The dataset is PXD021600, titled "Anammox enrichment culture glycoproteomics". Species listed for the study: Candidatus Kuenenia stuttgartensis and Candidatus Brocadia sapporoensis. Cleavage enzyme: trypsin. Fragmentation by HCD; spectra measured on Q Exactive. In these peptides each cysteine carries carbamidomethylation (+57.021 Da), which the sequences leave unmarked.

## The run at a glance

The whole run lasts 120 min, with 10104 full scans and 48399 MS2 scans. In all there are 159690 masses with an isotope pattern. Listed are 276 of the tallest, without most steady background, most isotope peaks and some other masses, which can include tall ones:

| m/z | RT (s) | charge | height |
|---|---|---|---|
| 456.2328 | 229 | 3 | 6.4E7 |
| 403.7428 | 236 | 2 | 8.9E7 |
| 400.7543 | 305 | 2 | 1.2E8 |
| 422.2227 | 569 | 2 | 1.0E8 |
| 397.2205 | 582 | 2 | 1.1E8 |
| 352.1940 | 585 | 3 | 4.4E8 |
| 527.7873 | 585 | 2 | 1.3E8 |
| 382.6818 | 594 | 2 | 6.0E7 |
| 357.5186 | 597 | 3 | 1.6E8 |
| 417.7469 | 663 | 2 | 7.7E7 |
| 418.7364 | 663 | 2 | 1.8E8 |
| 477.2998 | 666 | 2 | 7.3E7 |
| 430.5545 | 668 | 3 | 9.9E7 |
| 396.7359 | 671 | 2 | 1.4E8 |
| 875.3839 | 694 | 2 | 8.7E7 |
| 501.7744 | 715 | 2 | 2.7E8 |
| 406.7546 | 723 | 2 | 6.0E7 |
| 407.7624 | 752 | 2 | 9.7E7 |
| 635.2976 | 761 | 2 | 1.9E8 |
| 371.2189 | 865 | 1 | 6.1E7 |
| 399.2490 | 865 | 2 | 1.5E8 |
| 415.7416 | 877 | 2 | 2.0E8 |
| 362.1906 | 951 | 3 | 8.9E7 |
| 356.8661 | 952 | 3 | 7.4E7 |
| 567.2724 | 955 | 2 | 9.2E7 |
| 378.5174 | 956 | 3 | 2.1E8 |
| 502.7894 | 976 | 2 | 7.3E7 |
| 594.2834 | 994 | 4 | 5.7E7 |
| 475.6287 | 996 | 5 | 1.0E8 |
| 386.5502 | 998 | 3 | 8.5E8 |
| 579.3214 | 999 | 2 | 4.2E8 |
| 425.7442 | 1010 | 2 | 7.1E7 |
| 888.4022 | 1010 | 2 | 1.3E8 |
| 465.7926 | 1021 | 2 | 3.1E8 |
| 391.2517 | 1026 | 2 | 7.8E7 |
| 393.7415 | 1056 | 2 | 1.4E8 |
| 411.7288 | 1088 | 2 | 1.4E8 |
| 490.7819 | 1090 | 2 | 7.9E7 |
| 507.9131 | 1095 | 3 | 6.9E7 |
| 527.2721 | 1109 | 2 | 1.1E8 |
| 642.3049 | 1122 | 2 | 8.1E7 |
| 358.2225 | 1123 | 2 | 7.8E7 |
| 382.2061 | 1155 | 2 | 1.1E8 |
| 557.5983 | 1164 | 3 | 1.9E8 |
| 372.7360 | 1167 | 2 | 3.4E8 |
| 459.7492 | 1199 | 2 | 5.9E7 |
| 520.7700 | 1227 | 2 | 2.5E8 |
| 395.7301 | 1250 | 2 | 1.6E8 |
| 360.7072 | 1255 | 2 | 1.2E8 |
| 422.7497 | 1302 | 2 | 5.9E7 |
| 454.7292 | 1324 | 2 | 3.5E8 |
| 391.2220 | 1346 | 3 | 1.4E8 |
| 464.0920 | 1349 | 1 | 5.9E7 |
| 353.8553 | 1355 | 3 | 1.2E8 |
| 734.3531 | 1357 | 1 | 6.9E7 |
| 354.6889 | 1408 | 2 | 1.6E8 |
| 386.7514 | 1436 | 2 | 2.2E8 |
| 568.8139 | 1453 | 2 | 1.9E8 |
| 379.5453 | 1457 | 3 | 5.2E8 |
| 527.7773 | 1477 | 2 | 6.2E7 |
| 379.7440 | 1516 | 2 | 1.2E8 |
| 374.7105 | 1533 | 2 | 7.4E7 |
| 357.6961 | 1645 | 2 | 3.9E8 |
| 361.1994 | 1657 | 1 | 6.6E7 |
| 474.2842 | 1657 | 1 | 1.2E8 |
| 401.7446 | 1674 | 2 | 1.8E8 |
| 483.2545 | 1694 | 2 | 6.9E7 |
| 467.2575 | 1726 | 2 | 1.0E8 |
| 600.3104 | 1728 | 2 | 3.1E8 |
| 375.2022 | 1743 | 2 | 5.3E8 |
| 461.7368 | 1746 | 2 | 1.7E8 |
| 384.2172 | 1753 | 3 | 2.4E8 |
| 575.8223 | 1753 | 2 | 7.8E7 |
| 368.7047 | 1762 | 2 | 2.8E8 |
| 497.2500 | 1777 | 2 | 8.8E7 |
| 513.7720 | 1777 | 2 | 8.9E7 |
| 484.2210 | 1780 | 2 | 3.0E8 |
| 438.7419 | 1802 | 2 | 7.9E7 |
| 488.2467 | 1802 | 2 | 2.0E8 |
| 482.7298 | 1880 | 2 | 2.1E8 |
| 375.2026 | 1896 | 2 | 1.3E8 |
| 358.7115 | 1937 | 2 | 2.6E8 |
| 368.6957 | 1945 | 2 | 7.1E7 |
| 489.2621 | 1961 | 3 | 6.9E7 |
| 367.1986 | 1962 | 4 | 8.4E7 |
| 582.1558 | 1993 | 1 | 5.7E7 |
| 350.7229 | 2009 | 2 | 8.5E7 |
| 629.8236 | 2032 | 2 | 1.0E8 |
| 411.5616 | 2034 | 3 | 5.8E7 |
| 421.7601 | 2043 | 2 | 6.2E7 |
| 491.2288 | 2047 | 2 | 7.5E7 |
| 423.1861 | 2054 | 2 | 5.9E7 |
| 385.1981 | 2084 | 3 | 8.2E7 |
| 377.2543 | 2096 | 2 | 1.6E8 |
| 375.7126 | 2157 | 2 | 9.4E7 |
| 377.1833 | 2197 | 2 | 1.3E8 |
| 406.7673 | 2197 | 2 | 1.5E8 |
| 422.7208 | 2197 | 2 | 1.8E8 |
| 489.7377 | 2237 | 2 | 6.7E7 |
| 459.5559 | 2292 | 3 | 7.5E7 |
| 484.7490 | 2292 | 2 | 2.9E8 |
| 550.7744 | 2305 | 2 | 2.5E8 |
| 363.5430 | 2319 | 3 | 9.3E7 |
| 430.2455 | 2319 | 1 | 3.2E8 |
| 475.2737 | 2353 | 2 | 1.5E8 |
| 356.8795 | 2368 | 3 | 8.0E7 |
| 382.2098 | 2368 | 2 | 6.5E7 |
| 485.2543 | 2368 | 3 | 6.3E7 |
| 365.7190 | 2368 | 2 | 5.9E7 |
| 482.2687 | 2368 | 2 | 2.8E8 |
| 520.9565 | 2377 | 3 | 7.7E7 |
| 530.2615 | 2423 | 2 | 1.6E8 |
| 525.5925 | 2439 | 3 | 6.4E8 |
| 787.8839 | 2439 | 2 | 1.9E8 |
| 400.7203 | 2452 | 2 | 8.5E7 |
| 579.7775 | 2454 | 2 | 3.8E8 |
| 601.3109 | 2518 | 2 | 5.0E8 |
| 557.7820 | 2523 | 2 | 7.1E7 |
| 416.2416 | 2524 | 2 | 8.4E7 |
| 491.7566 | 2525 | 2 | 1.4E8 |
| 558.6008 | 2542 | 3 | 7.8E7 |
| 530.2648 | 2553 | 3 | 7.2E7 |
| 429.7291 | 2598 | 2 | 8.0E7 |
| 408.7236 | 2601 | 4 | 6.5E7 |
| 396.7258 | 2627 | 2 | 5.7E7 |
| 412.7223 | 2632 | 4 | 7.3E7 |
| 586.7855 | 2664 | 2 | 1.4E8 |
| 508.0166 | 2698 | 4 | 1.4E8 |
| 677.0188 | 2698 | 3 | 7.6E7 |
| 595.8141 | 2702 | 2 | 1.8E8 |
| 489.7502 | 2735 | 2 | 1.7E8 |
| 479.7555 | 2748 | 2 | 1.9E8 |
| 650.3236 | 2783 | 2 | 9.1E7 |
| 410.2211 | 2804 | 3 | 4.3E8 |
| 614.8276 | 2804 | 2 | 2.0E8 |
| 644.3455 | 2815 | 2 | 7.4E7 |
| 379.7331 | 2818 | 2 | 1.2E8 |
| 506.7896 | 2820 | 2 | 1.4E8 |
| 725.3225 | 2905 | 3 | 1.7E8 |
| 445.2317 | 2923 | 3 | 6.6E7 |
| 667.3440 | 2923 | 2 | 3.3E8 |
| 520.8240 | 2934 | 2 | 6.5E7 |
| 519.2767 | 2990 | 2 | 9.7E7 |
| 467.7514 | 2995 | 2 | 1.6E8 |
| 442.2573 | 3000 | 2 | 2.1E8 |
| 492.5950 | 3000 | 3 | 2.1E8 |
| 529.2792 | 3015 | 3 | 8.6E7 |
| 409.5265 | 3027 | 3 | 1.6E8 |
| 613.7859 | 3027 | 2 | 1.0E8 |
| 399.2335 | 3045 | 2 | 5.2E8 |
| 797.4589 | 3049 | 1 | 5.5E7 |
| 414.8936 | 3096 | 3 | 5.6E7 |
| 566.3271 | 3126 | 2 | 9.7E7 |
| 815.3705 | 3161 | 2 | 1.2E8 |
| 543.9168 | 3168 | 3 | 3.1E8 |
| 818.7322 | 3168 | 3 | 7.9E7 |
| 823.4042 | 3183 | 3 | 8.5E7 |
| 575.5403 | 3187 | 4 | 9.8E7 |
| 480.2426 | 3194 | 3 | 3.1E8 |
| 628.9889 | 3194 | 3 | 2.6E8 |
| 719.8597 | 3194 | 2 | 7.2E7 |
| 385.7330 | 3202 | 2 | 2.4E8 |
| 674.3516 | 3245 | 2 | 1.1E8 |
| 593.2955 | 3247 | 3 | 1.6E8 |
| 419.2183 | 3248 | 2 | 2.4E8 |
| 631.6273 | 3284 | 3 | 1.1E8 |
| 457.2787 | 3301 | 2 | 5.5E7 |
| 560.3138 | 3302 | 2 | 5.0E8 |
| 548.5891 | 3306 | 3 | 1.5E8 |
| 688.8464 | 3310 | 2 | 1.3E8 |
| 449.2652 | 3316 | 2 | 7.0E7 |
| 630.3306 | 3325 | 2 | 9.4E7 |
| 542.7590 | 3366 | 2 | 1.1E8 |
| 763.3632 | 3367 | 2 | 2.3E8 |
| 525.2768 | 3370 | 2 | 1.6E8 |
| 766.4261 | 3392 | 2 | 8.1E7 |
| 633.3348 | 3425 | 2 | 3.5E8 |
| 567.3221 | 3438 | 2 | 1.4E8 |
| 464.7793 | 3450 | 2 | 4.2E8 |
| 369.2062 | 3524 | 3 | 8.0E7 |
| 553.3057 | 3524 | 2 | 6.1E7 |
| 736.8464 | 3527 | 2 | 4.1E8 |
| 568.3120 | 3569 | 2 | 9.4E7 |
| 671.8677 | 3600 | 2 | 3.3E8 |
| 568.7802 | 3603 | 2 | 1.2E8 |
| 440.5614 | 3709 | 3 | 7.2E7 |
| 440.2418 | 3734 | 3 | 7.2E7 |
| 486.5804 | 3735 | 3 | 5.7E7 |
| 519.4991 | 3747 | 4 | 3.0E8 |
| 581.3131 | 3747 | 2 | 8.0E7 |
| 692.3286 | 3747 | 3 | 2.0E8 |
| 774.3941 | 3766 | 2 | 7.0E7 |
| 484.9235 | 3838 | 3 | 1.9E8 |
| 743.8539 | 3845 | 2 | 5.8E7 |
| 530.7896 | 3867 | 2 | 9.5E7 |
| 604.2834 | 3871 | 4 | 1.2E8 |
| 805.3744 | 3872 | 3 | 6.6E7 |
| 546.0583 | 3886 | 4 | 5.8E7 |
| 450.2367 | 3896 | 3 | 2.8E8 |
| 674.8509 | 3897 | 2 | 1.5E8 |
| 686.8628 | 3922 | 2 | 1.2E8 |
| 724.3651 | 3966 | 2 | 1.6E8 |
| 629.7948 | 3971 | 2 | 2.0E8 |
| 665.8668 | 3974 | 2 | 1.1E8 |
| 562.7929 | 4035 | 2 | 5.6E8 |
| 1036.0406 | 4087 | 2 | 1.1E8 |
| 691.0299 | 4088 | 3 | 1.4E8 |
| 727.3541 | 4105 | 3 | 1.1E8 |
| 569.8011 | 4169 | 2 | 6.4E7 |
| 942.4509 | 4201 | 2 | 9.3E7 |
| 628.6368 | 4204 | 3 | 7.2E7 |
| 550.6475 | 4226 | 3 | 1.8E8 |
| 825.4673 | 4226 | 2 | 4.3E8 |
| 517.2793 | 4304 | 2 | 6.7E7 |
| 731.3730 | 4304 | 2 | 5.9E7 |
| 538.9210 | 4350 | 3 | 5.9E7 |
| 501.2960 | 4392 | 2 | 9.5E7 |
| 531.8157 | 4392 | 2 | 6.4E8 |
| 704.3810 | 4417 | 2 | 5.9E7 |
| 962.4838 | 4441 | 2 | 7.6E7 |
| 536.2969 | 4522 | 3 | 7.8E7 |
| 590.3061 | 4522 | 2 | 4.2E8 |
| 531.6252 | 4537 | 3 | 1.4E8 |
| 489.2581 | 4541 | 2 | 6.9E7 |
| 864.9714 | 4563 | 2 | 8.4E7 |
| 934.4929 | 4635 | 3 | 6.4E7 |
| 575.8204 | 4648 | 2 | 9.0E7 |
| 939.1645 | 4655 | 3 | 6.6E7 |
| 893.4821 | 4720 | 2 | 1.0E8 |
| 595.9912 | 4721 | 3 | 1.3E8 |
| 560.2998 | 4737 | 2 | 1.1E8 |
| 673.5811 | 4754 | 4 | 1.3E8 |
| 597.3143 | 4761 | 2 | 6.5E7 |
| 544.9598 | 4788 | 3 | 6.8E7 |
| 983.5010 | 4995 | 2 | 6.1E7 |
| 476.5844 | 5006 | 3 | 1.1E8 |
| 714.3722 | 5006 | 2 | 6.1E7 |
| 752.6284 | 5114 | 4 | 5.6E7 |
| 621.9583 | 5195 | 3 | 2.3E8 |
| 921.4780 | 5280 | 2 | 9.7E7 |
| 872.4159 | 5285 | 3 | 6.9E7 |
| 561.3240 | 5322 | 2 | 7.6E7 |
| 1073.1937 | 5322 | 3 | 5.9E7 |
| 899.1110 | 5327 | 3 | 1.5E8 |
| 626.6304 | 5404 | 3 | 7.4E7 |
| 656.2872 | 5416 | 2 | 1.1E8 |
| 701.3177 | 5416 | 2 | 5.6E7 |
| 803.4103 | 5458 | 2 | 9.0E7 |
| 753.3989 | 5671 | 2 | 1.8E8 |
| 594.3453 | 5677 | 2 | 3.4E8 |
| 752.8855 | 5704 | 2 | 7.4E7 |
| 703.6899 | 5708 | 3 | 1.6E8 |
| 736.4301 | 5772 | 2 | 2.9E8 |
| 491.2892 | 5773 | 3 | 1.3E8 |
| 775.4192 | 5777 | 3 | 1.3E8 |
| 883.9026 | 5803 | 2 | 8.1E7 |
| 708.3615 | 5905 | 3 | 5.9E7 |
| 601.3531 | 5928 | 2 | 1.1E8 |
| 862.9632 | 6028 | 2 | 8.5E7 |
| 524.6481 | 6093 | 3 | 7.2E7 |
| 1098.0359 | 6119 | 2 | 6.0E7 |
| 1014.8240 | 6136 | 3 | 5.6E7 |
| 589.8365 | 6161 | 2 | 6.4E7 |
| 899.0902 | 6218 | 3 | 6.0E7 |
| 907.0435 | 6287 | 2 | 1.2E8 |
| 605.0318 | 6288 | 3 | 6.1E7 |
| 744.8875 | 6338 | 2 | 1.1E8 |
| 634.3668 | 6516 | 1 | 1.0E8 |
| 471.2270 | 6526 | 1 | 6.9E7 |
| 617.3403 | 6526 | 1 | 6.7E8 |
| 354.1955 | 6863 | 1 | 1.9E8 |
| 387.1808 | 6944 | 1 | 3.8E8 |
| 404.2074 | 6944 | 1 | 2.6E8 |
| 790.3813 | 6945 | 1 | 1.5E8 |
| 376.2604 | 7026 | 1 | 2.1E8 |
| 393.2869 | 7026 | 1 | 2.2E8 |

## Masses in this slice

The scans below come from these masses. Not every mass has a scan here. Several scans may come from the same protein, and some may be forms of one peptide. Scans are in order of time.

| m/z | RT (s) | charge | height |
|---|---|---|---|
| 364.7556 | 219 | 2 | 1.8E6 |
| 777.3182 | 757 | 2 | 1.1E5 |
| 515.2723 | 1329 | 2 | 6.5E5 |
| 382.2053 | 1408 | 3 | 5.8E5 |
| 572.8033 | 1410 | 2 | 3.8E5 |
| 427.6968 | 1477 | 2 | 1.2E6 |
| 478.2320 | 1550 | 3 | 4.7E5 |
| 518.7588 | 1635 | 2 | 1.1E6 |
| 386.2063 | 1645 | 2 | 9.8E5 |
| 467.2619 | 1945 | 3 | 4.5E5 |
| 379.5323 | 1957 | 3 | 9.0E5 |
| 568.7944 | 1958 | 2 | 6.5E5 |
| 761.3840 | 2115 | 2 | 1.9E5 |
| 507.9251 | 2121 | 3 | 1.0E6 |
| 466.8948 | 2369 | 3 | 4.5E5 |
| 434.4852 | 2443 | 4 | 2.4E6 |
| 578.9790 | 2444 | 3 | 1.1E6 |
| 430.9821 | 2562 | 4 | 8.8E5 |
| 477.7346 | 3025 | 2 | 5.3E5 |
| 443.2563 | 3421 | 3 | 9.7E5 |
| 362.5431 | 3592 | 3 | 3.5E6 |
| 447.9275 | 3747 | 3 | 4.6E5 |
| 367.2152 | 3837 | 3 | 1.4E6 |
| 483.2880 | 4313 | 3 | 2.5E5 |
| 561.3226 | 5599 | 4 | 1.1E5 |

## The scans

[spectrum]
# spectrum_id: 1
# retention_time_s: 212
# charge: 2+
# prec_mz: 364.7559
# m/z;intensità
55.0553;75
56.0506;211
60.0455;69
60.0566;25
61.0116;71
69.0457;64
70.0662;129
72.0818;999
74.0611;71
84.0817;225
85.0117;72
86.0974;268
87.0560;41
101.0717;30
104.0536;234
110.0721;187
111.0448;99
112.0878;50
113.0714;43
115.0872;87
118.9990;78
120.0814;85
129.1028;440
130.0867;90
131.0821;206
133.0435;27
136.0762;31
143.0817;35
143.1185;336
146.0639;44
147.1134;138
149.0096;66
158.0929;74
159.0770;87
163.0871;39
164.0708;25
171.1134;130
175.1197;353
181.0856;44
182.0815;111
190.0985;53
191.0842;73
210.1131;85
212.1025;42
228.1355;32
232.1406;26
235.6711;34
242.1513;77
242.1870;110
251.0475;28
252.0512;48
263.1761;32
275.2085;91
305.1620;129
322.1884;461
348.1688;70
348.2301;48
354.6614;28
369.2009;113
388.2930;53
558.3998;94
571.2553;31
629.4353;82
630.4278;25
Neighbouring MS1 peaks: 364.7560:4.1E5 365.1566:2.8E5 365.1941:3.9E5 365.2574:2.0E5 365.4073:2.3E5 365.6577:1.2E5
Best candidate: VAGILKK - 0.80 or VAGLIKK - 0.15
Source protein: t-SNARE coiled-coil homology domain-containing protein (KsCSTR_09900, Q1PYV6, Kuenenia stuttgartiensis)
Ion assignments (top candidate):
y1 147.1134
y2 275.2085
y3 388.2930
y5 558.3998
y6 629.4353
b2 171.1134
b3 228.1355
y1-H2O 129.1028
y1-NH3 130.0867
a2 143.1185
AGI internal 242.1513
V immonium 72.0818
K-NH3 immonium 84.0817
L/I immonium 86.0974

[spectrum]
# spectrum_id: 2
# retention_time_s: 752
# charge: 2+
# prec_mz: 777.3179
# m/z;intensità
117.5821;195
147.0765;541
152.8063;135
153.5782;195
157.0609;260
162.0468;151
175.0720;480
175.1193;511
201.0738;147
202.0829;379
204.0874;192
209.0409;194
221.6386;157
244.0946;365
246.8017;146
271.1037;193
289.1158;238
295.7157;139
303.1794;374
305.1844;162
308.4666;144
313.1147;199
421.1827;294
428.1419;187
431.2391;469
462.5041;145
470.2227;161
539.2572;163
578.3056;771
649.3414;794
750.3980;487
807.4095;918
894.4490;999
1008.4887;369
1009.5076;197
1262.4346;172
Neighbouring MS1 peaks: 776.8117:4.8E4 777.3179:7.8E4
Best candidate: no confident match

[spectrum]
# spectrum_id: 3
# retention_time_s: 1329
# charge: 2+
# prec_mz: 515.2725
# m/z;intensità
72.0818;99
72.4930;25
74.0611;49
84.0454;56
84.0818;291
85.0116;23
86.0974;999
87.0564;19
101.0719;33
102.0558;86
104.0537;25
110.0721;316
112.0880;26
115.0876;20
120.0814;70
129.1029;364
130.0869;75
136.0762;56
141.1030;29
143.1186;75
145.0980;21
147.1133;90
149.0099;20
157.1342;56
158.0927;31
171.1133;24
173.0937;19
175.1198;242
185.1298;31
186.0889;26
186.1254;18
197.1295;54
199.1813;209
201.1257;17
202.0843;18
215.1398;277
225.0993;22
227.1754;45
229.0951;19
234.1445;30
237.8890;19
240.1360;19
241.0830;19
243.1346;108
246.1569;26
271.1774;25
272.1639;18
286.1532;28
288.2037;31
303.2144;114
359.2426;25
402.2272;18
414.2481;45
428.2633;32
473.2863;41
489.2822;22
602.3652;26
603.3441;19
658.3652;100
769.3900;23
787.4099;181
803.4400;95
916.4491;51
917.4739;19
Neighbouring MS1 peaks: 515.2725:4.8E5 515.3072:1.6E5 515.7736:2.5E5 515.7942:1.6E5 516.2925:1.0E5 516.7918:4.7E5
Best candidate: LEEGQNALR - 0.99
Source protein: t-SNARE coiled-coil homology domain-containing protein (KsCSTR_09900, Q1PYV6, Kuenenia stuttgartiensis)
Ion assignments:
y1 175.1198
y2 288.2037
y3 359.2426
y4 473.2863
y6 658.3652
y7 787.4099
y8 916.4491
b2 243.1346
y1-NH3 158.0927
y2-NH3 271.1774
a2 215.1398
AL-CO internal 157.1342
AL internal 185.1298
GQ internal 186.0889
E-H2O immonium 84.0454
L/I immonium 86.0974
N immonium 87.0564
Q immonium 101.0719
E immonium 102.0558
R-NH3 immonium 112.0880

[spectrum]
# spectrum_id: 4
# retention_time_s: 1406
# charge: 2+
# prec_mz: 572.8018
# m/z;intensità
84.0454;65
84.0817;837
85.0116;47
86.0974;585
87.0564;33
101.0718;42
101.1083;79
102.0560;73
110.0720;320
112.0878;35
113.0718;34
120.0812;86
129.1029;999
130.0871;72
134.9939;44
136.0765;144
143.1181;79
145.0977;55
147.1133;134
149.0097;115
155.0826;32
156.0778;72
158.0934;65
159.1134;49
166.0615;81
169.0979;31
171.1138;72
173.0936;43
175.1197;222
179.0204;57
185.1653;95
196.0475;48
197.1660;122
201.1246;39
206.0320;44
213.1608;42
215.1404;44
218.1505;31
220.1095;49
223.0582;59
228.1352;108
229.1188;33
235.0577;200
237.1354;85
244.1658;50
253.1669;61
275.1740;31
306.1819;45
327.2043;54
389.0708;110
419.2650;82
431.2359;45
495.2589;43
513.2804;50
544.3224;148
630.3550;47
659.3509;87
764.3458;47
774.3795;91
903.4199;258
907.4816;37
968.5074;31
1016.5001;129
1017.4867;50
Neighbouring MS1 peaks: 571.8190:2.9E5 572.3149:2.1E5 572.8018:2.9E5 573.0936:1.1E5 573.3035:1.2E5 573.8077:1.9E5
Best candidate: KIEDDIAANR - 0.99
Source protein: t-SNARE coiled-coil homology domain-containing protein (KsCSTR_09900, Q1PYV6, Kuenenia stuttgartiensis)
Ion assignments:
y1 175.1197
y4 431.2359
y5 544.3224
y6 659.3509
y7 774.3795
y8 903.4199
y9 1016.5001
y1-NH3 158.0934
a1 101.1083
E-H2O immonium 84.0454
K-NH3 immonium 84.0817
L/I immonium 86.0974
N immonium 87.0564
E immonium 102.0560
R-NH3 immonium 112.0878

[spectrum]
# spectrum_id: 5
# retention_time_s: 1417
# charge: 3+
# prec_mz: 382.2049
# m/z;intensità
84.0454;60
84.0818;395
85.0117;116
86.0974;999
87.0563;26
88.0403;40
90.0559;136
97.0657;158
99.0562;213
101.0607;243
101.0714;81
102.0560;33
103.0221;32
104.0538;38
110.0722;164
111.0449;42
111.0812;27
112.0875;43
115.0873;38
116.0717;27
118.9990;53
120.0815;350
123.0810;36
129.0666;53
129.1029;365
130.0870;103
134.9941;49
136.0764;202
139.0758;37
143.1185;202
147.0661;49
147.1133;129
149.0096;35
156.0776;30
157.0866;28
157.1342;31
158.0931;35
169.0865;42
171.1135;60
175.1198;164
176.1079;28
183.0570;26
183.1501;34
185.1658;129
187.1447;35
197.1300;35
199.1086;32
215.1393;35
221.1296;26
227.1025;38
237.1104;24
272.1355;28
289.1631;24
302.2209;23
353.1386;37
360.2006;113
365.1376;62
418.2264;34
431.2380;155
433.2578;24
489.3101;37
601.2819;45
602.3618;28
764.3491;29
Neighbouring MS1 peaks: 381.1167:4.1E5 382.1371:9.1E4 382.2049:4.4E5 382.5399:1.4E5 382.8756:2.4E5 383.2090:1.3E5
Best candidate: KIEDDIAANR - 0.99
Source protein: t-SNARE coiled-coil homology domain-containing protein (KsCSTR_09900, Q1PYV6, Kuenenia stuttgartiensis)
Ion assignments:
y1 175.1198
y2 289.1631
y3 360.2006
y4 431.2380
b5 601.2819
y1-NH3 158.0931
y2-NH3 272.1355
E-H2O immonium 84.0454
K-NH3 immonium 84.0818
L/I immonium 86.0974
N immonium 87.0563
D immonium 88.0403
E immonium 102.0560
R-NH3 immonium 112.0875

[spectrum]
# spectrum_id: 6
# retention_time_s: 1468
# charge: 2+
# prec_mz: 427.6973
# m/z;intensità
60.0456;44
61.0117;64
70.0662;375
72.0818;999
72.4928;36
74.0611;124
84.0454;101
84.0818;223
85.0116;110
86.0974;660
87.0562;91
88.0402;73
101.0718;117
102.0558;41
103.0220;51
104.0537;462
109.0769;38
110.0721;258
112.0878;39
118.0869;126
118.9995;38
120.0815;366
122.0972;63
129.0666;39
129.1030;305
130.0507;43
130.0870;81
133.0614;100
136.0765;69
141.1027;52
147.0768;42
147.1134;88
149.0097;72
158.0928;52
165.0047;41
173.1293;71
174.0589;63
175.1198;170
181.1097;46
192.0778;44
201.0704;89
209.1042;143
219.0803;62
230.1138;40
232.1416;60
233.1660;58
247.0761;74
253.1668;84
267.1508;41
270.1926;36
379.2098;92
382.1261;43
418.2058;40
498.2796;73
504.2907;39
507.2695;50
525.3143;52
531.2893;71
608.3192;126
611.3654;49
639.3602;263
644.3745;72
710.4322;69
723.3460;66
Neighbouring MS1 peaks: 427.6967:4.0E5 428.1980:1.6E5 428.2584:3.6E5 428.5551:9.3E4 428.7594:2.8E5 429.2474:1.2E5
Best candidate: MDTQFGR - 0.99
Source protein: t-SNARE coiled-coil homology domain-containing protein (KsCSTR_09900, Q1PYV6, Kuenenia stuttgartiensis)
Ion assignments:
y1 175.1198
y2 232.1416
y3 379.2098
y4 507.2695
y5 608.3192
y6 723.3460
b2 247.0761
y1-NH3 158.0928
a2 219.0803
T immonium 74.0611
Q-NH3 immonium 84.0454
D immonium 88.0402
Q immonium 101.0718
M immonium 104.0537
R-NH3 immonium 112.0878
F immonium 120.0815

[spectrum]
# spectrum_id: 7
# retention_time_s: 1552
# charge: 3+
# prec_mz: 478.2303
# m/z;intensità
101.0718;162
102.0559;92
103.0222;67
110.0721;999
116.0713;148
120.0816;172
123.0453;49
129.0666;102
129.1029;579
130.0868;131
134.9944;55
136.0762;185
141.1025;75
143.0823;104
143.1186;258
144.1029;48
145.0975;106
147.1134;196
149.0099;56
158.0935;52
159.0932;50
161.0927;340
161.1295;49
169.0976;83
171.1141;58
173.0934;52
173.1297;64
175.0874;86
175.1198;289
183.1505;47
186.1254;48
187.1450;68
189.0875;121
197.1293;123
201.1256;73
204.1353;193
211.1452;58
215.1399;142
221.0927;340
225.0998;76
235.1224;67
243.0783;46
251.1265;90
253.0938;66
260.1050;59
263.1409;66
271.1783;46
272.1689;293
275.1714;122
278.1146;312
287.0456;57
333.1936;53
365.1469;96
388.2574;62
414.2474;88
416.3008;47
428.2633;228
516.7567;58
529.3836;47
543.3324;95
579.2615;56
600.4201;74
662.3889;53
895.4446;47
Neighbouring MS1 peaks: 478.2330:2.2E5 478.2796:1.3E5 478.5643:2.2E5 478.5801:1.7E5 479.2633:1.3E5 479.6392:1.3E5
Best candidate: TSPDHGTAYDIAGK - 0.99
Source protein: 4-hydroxythreonine-4-phosphate dehydrogenase (pdxA, Q1Q0V0, Kuenenia stuttgartiensis)
Ion assignments:
y1 147.1134
y2 204.1353
y3 275.1714
y4 388.2574
y9 895.4446
y10++ 516.7567
b2 189.0875
y1-H2O 129.1029
y1-NH3 130.0868
y2-H2O 186.1254
a2 161.0927
H immonium 110.0721
Y immonium 136.0762

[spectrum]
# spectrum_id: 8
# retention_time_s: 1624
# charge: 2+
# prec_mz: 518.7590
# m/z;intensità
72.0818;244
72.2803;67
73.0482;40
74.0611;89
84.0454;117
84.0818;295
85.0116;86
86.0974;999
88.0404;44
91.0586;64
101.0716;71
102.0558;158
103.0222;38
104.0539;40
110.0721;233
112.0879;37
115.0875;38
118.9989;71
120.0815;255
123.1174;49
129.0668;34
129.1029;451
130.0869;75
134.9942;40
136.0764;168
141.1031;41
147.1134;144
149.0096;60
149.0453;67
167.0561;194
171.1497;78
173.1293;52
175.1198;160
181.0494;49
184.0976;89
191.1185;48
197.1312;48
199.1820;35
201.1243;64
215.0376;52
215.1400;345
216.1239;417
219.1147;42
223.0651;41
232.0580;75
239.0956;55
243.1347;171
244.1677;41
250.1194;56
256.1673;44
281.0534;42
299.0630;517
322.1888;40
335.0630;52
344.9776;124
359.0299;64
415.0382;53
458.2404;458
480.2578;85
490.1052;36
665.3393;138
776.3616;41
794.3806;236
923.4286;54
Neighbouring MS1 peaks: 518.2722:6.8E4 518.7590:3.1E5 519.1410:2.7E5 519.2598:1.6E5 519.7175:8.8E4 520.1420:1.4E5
Best candidate: LEEGQSAFR - 0.99
Source protein: a variant or close relative of t-SNARE coiled-coil homology domain-containing protein (KsCSTR_09900, Q1PYV6, Kuenenia stuttgartiensis)
Ion assignments:
y1 175.1198
y2 322.1888
y4 480.2578
y6 665.3393
y7 794.3806
y8 923.4286
b2 243.1347
a2 215.1400
E-H2O immonium 84.0454
L/I immonium 86.0974
Q immonium 101.0716
E immonium 102.0558
R-NH3 immonium 112.0879
F immonium 120.0815

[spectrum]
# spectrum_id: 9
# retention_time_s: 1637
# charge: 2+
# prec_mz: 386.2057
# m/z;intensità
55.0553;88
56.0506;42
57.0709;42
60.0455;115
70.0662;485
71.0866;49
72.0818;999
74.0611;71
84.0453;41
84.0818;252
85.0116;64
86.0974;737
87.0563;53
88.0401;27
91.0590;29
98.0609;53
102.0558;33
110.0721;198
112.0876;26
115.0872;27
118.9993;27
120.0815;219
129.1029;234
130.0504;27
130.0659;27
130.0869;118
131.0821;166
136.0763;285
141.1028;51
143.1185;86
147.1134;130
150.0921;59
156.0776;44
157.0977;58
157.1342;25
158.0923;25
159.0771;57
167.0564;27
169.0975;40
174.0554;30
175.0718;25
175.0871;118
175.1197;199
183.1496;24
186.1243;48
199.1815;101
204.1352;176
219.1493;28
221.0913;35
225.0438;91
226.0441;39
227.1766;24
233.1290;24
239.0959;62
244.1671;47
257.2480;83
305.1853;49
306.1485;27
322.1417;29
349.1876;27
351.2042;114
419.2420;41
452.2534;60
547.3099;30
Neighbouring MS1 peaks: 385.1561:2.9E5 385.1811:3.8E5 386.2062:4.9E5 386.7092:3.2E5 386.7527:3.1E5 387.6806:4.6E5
Best candidate: GVYTGFK - 0.50
Source protein: Helicase (KsCSTR_00530, A0A6G7GJ98, Kuenenia stuttgartiensis), if the peptide is right
Ion assignments:
y1 147.1134
y3 351.2042
y4 452.2534
b2 157.0977
y1-NH3 130.0869
y6-NH3++ 349.1876
a2 129.1029
YTG internal 322.1417
V immonium 72.0818
T immonium 74.0611
K-NH3 immonium 84.0818
F immonium 120.0815
Y immonium 136.0763

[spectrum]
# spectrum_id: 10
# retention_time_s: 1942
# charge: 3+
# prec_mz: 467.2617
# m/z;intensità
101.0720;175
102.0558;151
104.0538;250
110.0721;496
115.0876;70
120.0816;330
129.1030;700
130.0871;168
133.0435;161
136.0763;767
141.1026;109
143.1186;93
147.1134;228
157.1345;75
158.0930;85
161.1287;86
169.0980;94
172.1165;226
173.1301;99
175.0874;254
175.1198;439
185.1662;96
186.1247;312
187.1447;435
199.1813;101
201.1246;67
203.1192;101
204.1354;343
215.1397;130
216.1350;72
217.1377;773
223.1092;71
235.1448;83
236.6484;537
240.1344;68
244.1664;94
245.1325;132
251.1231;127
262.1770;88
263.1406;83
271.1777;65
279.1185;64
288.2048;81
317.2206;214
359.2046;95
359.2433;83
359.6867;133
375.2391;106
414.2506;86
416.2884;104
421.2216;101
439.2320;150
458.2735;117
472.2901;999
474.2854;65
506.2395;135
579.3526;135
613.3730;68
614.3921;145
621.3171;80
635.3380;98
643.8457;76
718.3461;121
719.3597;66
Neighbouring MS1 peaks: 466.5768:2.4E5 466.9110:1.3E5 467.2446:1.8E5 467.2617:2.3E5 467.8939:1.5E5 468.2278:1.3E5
Against scan 3, the neutral mass is about 370.23 Da heavier. The peaks in common include scan 3's y1, y2 and y3. Shifted by that mass: that scan's b2 to 613.3730 (b5 here).
Best candidate: LTRLEEGQNALR - 0.99
Source protein: t-SNARE coiled-coil homology domain-containing protein (KsCSTR_09900, Q1PYV6, Kuenenia stuttgartiensis)
Ion assignments:
y1 175.1198
y2 288.2048
y3 359.2433
y11++ 643.8457
b2 215.1397
b3++ 186.1247
b5 613.3730
y1-NH3 158.0930
y2-NH3 271.1777
y11-NH3++ 635.3380
a2 187.1447
Q immonium 101.0720
E immonium 102.0558

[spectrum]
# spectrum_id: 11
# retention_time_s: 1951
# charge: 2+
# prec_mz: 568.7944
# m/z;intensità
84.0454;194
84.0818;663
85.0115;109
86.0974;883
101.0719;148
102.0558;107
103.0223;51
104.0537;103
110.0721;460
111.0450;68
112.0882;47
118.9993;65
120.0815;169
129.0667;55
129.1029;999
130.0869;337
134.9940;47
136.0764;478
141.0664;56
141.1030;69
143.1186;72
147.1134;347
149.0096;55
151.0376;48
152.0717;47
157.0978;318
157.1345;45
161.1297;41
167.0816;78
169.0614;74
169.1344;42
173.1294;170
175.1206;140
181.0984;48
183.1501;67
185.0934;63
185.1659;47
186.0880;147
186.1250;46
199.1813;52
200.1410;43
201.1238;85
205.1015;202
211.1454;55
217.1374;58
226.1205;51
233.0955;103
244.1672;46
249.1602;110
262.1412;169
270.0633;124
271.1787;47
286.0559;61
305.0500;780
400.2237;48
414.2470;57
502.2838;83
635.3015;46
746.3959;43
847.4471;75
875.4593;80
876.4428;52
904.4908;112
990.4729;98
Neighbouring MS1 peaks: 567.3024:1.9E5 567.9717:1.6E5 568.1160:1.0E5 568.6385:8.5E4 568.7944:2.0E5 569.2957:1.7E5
Best candidate: TMIRPFEDK - 0.99
Source protein: t-SNARE coiled-coil homology domain-containing protein (KsCSTR_09900, Q1PYV6, Kuenenia stuttgartiensis)
Ion assignments:
y1 147.1134
y2 262.1412
y5 635.3015
y7 904.4908
b2 233.0955
b4 502.2838
b6 746.3959
b7 875.4593
b8 990.4729
y1-H2O 129.1029
y1-NH3 130.0869
a2 205.1015
a7 847.4471
E-H2O immonium 84.0454
K-NH3 immonium 84.0818
L/I immonium 86.0974
E immonium 102.0558
M immonium 104.0537
R-NH3 immonium 112.0882
F immonium 120.0815

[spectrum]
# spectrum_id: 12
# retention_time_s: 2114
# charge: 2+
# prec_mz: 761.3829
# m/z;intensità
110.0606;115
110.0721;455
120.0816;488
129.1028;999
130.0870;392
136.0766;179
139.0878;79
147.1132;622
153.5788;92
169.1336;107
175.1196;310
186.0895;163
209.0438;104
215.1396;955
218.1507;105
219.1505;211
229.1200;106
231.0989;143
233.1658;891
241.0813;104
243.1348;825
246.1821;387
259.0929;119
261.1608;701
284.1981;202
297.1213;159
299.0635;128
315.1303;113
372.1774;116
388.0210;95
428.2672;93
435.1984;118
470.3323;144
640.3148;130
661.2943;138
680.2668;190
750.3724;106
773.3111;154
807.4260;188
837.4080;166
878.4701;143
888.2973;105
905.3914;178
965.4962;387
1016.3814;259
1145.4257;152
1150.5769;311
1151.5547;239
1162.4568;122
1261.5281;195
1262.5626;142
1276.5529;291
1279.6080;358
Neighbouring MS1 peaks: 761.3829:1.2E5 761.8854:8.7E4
Against scan 8, the neutral mass is about 485.25 Da heavier. Shared peaks include that scan's b2. Moved by the same mass: scan 8's y2 to 807.4260 (y6 here), y4 to 965.4962 (y8 here), y6 to 1150.5769 (y10 here), y7 to 1279.6080 (y11 here).
Best candidate: LEEGQSAFREEVK - 0.99
Source protein: a variant or close relative of t-SNARE coiled-coil homology domain-containing protein (KsCSTR_09900, Q1PYV6, Kuenenia stuttgartiensis)
Ion assignments:
y1 147.1132
y2 246.1821
y6 807.4260
y7 878.4701
y8 965.4962
y10 1150.5769
y11 1279.6080
y11++ 640.3148
b2 243.1348
b3 372.1774
y1-H2O 129.1028
y1-NH3 130.0870
a2 215.1396
EGQ internal 315.1303
F immonium 120.0816

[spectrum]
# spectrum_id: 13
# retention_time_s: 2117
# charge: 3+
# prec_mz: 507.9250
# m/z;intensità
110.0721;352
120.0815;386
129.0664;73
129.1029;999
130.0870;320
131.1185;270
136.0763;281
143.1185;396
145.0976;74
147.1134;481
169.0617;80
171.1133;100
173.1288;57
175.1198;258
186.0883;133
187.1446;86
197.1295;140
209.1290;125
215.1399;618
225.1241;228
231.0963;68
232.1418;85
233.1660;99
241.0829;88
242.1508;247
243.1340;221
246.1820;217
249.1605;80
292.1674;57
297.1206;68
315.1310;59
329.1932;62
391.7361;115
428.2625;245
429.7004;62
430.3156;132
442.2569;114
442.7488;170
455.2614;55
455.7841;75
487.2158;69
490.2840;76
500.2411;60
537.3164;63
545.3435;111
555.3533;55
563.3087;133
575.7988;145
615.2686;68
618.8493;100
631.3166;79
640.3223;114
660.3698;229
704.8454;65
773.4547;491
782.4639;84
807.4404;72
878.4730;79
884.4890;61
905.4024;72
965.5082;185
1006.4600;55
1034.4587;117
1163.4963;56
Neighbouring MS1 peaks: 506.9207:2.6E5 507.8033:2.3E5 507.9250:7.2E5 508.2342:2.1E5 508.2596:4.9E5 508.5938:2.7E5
Same neutral mass as scan 12, in a different charge state and at about the same time. Shared peaks include scan 12's b2, y1, y2, y6, y7, y8 and y11++.
Best candidate: LEEGQSAFREEVK - 0.99
Source protein: a variant or close relative of t-SNARE coiled-coil homology domain-containing protein (KsCSTR_09900, Q1PYV6, Kuenenia stuttgartiensis)
Ion assignments:
y1 147.1134
y2 246.1820
y5 660.3698
y6 807.4404
y7 878.4730
y8 965.5082
y10++ 575.7988
y11++ 640.3223
y12++ 704.8454
b2 243.1340
y1-H2O 129.1029
y1-NH3 130.0870
y11-H2O++ 631.3166
b2-H2O 225.1241
a2 215.1399
EGQ-H2O internal 297.1206
EGQ internal 315.1310
F immonium 120.0815

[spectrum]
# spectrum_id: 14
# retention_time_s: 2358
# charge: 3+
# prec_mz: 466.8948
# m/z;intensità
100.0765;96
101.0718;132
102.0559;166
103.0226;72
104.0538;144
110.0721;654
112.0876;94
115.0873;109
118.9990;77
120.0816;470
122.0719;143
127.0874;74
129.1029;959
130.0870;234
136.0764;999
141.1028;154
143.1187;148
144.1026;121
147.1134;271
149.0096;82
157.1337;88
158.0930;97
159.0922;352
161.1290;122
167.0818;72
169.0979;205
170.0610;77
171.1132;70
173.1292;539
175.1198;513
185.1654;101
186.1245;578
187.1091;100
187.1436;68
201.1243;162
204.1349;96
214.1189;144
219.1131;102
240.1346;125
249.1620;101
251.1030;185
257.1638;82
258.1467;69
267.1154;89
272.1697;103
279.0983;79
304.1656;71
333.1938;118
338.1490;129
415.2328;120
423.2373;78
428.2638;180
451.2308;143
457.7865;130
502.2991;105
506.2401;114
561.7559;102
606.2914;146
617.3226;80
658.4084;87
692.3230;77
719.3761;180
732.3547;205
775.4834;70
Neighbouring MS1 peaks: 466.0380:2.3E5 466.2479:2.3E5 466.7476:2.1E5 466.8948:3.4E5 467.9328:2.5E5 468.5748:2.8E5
Best candidate: no reliable match

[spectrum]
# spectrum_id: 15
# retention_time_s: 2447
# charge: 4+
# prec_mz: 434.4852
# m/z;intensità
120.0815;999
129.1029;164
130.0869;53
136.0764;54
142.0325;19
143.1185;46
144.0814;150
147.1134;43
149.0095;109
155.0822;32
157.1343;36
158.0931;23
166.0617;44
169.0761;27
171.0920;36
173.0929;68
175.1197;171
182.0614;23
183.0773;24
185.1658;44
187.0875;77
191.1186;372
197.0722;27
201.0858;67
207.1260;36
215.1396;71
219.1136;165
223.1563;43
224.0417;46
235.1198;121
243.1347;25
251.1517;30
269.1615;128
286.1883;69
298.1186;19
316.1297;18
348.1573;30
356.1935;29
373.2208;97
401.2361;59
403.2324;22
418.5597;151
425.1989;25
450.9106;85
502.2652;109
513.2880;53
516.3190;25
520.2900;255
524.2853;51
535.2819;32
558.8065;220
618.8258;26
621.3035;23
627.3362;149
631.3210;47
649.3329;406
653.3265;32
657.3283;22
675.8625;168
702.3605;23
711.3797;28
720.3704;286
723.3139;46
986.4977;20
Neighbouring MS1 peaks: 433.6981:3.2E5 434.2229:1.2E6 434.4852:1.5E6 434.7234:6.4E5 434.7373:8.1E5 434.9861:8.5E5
Best candidate: IEAAPHISDREIVER - 0.99
Source protein: a variant or close relative of t-SNARE coiled-coil homology domain-containing protein (KsCSTR_09900, Q1PYV6, Kuenenia stuttgartiensis)
Ion assignments:
y1 175.1197
y3 403.2324
y4 516.3190
y6++ 401.2361
y8++ 502.2652
y9++ 558.8065
y10++ 627.3362
y10+++ 418.5597
y11++ 675.8625
y11+++ 450.9106
y12++ 711.3797
y12++++ 356.1935
b2 243.1347
y1-NH3 158.0931
y8-NH3 986.4977
y10-NH3++ 618.8258
a2 215.1396

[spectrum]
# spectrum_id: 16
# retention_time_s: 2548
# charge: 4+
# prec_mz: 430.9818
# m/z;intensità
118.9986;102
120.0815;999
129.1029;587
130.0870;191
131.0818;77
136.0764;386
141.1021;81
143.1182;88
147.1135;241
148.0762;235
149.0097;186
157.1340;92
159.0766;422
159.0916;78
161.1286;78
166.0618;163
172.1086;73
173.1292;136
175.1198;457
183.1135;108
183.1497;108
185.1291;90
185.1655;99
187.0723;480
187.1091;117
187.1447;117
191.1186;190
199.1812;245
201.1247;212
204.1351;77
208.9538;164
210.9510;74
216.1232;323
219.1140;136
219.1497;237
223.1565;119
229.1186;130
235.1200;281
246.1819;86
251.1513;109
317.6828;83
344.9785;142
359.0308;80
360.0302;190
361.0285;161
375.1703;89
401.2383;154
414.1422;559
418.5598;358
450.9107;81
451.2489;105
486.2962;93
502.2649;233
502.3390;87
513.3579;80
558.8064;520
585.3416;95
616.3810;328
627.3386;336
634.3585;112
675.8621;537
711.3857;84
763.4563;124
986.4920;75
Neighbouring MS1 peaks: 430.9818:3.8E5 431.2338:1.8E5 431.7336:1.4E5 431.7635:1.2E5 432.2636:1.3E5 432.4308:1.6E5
Best candidate: IDAAPHISDREIVER - 0.99
Source protein: t-SNARE coiled-coil homology domain-containing protein (KsCSTR_09900, Q1PYV6, Kuenenia stuttgartiensis)
Ion assignments:
y1 175.1198
y6++ 401.2383
y8++ 502.2649
y9++ 558.8064
y10++ 627.3386
y10+++ 418.5598
y11++ 675.8621
y11+++ 450.9107
y12++ 711.3857
b2 229.1186
y8-NH3 986.4920
a2 201.1247
y11+++ 13C 451.2489

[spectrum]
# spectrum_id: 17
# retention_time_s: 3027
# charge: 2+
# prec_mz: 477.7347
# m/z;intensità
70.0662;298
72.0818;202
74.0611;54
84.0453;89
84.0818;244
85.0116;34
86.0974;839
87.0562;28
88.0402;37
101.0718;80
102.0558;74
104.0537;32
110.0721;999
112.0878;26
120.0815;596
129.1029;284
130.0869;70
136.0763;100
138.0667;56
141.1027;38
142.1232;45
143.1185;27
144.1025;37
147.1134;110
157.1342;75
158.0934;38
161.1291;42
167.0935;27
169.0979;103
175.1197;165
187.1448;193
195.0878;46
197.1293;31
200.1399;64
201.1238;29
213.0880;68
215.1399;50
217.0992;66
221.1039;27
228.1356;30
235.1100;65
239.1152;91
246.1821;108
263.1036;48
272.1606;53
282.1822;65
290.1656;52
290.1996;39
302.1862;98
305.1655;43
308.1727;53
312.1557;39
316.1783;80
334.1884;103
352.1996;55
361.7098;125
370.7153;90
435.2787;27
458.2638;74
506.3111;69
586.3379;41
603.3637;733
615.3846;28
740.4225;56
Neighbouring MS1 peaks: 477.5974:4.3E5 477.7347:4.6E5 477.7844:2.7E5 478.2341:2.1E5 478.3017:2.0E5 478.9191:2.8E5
Best candidate: FDSFPDVK - 0.95
Source protein: 2-oxoglutarate oxidoreductase, gamma subunit (KsCSTR_00900, Q1PV49, Kuenenia stuttgartiensis)
Ion assignments:
y1 147.1134
y2 246.1821
y4 458.2638
b2 263.1036
y1-H2O 129.1029
y1-NH3 130.0869
a2 235.1100
PDV internal 312.1557
P immonium 70.0662
V immonium 72.0818
K-NH3 immonium 84.0818
D immonium 88.0402
F immonium 120.0815

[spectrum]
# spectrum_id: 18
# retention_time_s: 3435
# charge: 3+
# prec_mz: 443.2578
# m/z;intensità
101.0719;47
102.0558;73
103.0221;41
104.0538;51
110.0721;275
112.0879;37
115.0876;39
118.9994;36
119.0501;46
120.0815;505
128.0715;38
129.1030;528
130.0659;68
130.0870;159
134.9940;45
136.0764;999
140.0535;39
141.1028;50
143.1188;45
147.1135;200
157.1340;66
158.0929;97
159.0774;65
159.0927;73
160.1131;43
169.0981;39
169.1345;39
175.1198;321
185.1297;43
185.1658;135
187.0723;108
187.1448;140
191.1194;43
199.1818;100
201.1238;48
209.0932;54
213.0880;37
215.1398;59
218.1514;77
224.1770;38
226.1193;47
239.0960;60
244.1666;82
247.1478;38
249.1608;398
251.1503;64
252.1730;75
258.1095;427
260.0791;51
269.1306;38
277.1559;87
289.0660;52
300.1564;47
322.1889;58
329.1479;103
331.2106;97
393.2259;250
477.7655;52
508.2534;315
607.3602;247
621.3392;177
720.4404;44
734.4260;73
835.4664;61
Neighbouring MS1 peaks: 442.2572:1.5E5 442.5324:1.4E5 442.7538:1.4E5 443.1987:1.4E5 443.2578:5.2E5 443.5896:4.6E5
Best candidate: NKLHTLIDAFR - 0.99
Source protein: t-SNARE coiled-coil homology domain-containing protein (KsCSTR_09900, Q1PYV6, Kuenenia stuttgartiensis)
Ion assignments:
y1 175.1198
y2 322.1889
y3 393.2259
y4 508.2534
y5 621.3392
y6 734.4260
y7 835.4664
y10++ 607.3602
b4++ 247.1478
y1-NH3 158.0929
y8-H2O++ 477.7655
b2-NH3 226.1193
IDA internal 300.1564
H immonium 110.0721
R-NH3 immonium 112.0879
F immonium 120.0815

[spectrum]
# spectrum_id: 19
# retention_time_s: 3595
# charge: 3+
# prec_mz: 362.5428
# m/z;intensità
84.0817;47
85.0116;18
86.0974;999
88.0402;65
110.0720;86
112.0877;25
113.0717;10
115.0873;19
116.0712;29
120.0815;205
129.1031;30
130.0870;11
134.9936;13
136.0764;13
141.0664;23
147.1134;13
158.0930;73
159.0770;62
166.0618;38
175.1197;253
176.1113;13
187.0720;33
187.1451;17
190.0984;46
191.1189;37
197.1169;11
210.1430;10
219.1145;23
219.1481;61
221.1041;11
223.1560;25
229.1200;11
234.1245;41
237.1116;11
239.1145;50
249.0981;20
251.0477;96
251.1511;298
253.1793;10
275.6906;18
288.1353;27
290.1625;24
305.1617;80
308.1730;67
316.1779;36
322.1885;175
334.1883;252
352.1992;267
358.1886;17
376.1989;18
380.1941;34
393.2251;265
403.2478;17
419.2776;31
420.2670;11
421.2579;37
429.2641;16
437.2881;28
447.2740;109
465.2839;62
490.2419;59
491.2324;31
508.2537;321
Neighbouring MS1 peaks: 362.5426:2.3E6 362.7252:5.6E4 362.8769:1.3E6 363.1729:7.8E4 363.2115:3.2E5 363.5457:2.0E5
Against scan 18, this peptide measures about 242.14 Da lighter. Recurring here: that scan's y1, y2, y3 and y4.
Best candidate: LHTLIDAFR - 0.99
Source protein: t-SNARE coiled-coil homology domain-containing protein (KsCSTR_09900, Q1PYV6, Kuenenia stuttgartiensis)
Ion assignments:
y1 175.1197
y2 322.1885
y3 393.2251
y3++ 197.1169
y4 508.2537
b2 251.1511
b3 352.1992
b4 465.2839
y1-NH3 158.0930
y2-NH3 305.1617
y3-NH3 376.1989
y4-H2O 490.2419
b3-H2O 334.1883
b4-H2O 447.2740
a2 223.1560
a4 437.2881
DA-CO internal 159.0770
DA internal 187.0720
AF-CO internal 191.1189
AF internal 219.1145
HT-H2O internal 221.1041
ID internal 229.1200
HT internal 239.1145
L/I immonium 86.0974
D immonium 88.0402
H immonium 110.0720
R-NH3 immonium 112.0877
F immonium 120.0815

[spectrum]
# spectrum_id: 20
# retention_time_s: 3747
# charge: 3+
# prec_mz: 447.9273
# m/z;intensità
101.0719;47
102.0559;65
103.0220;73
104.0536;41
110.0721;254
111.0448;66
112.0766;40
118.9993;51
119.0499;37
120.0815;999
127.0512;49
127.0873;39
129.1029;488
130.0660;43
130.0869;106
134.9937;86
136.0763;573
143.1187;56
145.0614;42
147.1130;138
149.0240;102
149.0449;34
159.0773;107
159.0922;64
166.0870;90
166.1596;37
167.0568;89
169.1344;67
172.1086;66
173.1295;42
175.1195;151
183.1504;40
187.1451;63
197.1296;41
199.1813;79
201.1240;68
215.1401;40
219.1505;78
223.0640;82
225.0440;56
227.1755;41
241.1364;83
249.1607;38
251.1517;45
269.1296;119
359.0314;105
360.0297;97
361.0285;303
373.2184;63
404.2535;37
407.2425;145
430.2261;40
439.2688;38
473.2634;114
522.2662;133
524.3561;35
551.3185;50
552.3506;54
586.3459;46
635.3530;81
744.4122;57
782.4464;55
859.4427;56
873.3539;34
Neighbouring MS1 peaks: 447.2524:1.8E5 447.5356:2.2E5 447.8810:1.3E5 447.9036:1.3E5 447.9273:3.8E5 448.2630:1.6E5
Best candidate: NKLHTLIDAFR[Methyl] - 0.20 or ITKAHRIDLM[Oxidation]K - 0.15 or NKLHTLID[Methyl]AFR - 0.05
Source protein: t-SNARE coiled-coil homology domain-containing protein (KsCSTR_09900, Q1PYV6, Kuenenia stuttgartiensis), if the peptide is right
Ion assignments (top candidate):
y3 407.2425
y4 522.2662
y5 635.3530
y1-NH3 172.1086
H immonium 110.0721
F immonium 120.0815

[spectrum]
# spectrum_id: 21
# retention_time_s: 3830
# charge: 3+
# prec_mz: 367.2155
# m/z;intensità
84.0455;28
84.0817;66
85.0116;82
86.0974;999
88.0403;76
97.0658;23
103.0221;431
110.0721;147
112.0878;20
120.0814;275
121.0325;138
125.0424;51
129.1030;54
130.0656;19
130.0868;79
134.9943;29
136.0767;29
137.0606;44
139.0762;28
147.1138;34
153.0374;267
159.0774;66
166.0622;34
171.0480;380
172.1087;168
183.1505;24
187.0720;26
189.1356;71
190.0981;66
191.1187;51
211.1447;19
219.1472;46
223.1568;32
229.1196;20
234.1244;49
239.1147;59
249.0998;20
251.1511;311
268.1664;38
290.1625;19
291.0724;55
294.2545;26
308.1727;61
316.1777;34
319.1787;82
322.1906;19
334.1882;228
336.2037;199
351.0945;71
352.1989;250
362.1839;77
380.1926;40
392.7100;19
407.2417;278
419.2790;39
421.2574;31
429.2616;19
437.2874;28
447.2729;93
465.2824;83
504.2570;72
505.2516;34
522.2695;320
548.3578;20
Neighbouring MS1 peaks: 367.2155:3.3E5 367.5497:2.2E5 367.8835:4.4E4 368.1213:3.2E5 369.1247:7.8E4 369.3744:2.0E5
Compared with scan 19, the neutral mass is about 14.02 Da heavier. Recurring here: that scan's b2, b3 and b4. Moved by the same mass: scan 19's y1 to 189.1356, y2 to 336.2037, y3 to 407.2417, y4 to 522.2695.
Best candidate: LHTLIDAFR[Methyl] - 0.90
Source protein: t-SNARE coiled-coil homology domain-containing protein (KsCSTR_09900, Q1PYV6, Kuenenia stuttgartiensis)
Ion assignments:
y1 189.1356
y2 336.2037
y3 407.2417
y4 522.2695
b2 251.1511
b3 352.1989
b4 465.2824
y1-NH3 172.1087
y2-NH3 319.1787
y4-H2O 504.2570
b3-H2O 334.1882
b4-H2O 447.2729
a2 223.1568
a4 437.2874
DA-CO internal 159.0774
DA internal 187.0720
ID internal 229.1196
HT internal 239.1147
L/I immonium 86.0974
D immonium 88.0403
H immonium 110.0721
F immonium 120.0814

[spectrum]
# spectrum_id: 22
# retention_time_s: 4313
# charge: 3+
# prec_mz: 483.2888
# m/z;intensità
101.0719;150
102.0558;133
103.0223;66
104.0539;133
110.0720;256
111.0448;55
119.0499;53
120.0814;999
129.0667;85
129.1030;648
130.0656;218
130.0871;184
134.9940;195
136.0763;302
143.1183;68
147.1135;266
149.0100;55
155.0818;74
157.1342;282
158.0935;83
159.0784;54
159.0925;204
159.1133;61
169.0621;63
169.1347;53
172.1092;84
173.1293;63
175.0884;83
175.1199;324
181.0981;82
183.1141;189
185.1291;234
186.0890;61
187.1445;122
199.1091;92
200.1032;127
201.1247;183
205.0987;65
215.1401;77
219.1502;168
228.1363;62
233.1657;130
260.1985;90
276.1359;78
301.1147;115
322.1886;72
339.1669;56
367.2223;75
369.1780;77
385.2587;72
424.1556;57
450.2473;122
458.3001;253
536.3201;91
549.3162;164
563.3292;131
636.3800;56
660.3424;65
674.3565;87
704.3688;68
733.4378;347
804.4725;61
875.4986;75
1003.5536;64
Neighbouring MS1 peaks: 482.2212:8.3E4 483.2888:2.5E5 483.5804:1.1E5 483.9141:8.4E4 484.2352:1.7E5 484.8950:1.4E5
Best candidate: LALFGAAAPSFVKR - 0.95
Source protein: AB hydrolase superfamily protein YisY (cpo, Q1PY93, Kuenenia stuttgartiensis)
Ion assignments:
y1 175.1199
y5 636.3800
y6 733.4378
y6++ 367.2223
y7 804.4725
y8 875.4986
y10 1003.5536
b2 185.1291
y1-NH3 158.0935
y3-NH3 385.2587
a2 157.1342
GAA internal 200.1032
FGA internal 276.1359
F immonium 120.0814

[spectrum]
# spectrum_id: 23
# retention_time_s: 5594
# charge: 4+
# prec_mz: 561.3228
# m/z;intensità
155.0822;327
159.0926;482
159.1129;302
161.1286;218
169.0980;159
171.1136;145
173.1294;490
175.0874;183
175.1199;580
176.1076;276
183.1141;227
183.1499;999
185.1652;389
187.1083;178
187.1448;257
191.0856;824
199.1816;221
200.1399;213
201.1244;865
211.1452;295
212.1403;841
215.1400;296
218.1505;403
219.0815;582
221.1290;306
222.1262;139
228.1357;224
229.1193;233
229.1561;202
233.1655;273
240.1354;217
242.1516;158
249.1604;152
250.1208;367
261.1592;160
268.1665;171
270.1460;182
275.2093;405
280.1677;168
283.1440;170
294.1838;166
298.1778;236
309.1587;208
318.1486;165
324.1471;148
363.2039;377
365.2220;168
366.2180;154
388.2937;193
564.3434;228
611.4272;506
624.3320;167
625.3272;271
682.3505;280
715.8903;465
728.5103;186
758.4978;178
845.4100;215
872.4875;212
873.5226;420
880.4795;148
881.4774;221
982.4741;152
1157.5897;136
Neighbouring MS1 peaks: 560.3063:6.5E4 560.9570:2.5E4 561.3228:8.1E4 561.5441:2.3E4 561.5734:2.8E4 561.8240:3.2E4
Best candidate: VSTPISLLSSEHFDLNLIKK selected as M+1 - 0.90
Source protein: 4-hydroxythreonine-4-phosphate dehydrogenase (pdxA, Q1Q0V0, Kuenenia stuttgartiensis)
Ion assignments:
y2 275.2093
y3 388.2937
y6 728.5103
y9++ 564.3434
y12++ 715.8903
y15++ 872.4875
b2 187.1083
b2-H2O 169.0980
b3-H2O 270.1460
a2 159.1129

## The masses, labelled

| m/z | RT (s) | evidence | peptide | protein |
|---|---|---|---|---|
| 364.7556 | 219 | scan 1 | VAGILKK (I or L uncertain) | t-SNARE coiled-coil homology domain-containing protein (Q1PYV6) |
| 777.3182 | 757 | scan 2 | unassigned | - |
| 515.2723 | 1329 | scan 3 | LEEGQNALR | t-SNARE coiled-coil homology domain-containing protein (Q1PYV6) |
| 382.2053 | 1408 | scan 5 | KIEDDIAANR | t-SNARE coiled-coil homology domain-containing protein (Q1PYV6) |
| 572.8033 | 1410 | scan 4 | KIEDDIAANR | t-SNARE coiled-coil homology domain-containing protein (Q1PYV6) |
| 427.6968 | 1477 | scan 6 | MDTQFGR | t-SNARE coiled-coil homology domain-containing protein (Q1PYV6) |
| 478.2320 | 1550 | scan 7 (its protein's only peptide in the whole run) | TSPDHGTAYDIAGK | pdxA (rests on one peptide) |
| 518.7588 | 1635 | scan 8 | LEEGQSAFR | a variant or close relative of t-SNARE coiled-coil homology domain-containing protein (Q1PYV6) |
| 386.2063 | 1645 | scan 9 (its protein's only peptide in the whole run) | GVYTGFK (uncertain) | Helicase (A0A6G7GJ98), if the peptide is right (rests on one peptide) |
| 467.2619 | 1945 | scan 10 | LTRLEEGQNALR | t-SNARE coiled-coil homology domain-containing protein (Q1PYV6) |
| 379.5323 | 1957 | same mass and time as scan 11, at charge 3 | TMIRPFEDK | t-SNARE coiled-coil homology domain-containing protein (Q1PYV6) |
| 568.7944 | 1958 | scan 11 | TMIRPFEDK | t-SNARE coiled-coil homology domain-containing protein (Q1PYV6) |
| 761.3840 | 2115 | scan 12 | LEEGQSAFREEVK | a variant or close relative of t-SNARE coiled-coil homology domain-containing protein (Q1PYV6) |
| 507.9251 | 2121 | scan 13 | LEEGQSAFREEVK | a variant or close relative of t-SNARE coiled-coil homology domain-containing protein (Q1PYV6) |
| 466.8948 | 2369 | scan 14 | unassigned | - |
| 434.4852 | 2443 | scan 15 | IEAAPHISDREIVER | a variant or close relative of t-SNARE coiled-coil homology domain-containing protein (Q1PYV6) |
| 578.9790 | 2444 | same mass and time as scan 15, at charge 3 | IEAAPHISDREIVER | a variant or close relative of t-SNARE coiled-coil homology domain-containing protein (Q1PYV6) |
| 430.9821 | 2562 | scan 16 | IDAAPHISDREIVER | t-SNARE coiled-coil homology domain-containing protein (Q1PYV6) |
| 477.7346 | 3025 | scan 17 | FDSFPDVK | 2-oxoglutarate oxidoreductase, gamma subunit (Q1PV49) |
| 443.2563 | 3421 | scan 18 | NKLHTLIDAFR | t-SNARE coiled-coil homology domain-containing protein (Q1PYV6) |
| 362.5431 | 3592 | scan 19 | LHTLIDAFR | t-SNARE coiled-coil homology domain-containing protein (Q1PYV6) |
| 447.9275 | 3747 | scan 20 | NKLHTLIDAFR[Methyl] (only a guess) | t-SNARE coiled-coil homology domain-containing protein (Q1PYV6), if the peptide is right |
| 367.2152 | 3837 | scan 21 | LHTLIDAFR[Methyl] | t-SNARE coiled-coil homology domain-containing protein (Q1PYV6) |
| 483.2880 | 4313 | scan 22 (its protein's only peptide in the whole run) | LALFGAAAPSFVKR | cpo (rests on one peptide) |
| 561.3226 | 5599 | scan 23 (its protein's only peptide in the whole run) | VSTPISLLSSEHFDLNLIKK selected as M+1 | pdxA (rests on one peptide) |

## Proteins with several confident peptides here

- Scans 1, 3, 4, 5, 6, 8, 10, 11, 12, 13, 15, 16, 18, 19 and 21: 12 peptides of t-SNARE coiled-coil homology domain-containing protein (KsCSTR_09900, Q1PYV6, Kuenenia stuttgartiensis) or of its close relatives. Scan 20 may belong here too.
- Scans 7 and 23: 2 peptides of 4-hydroxythreonine-4-phosphate dehydrogenase (pdxA, Q1Q0V0, Kuenenia stuttgartiensis). These scans cover residues 82-101 and 308-321 of its 346 residues.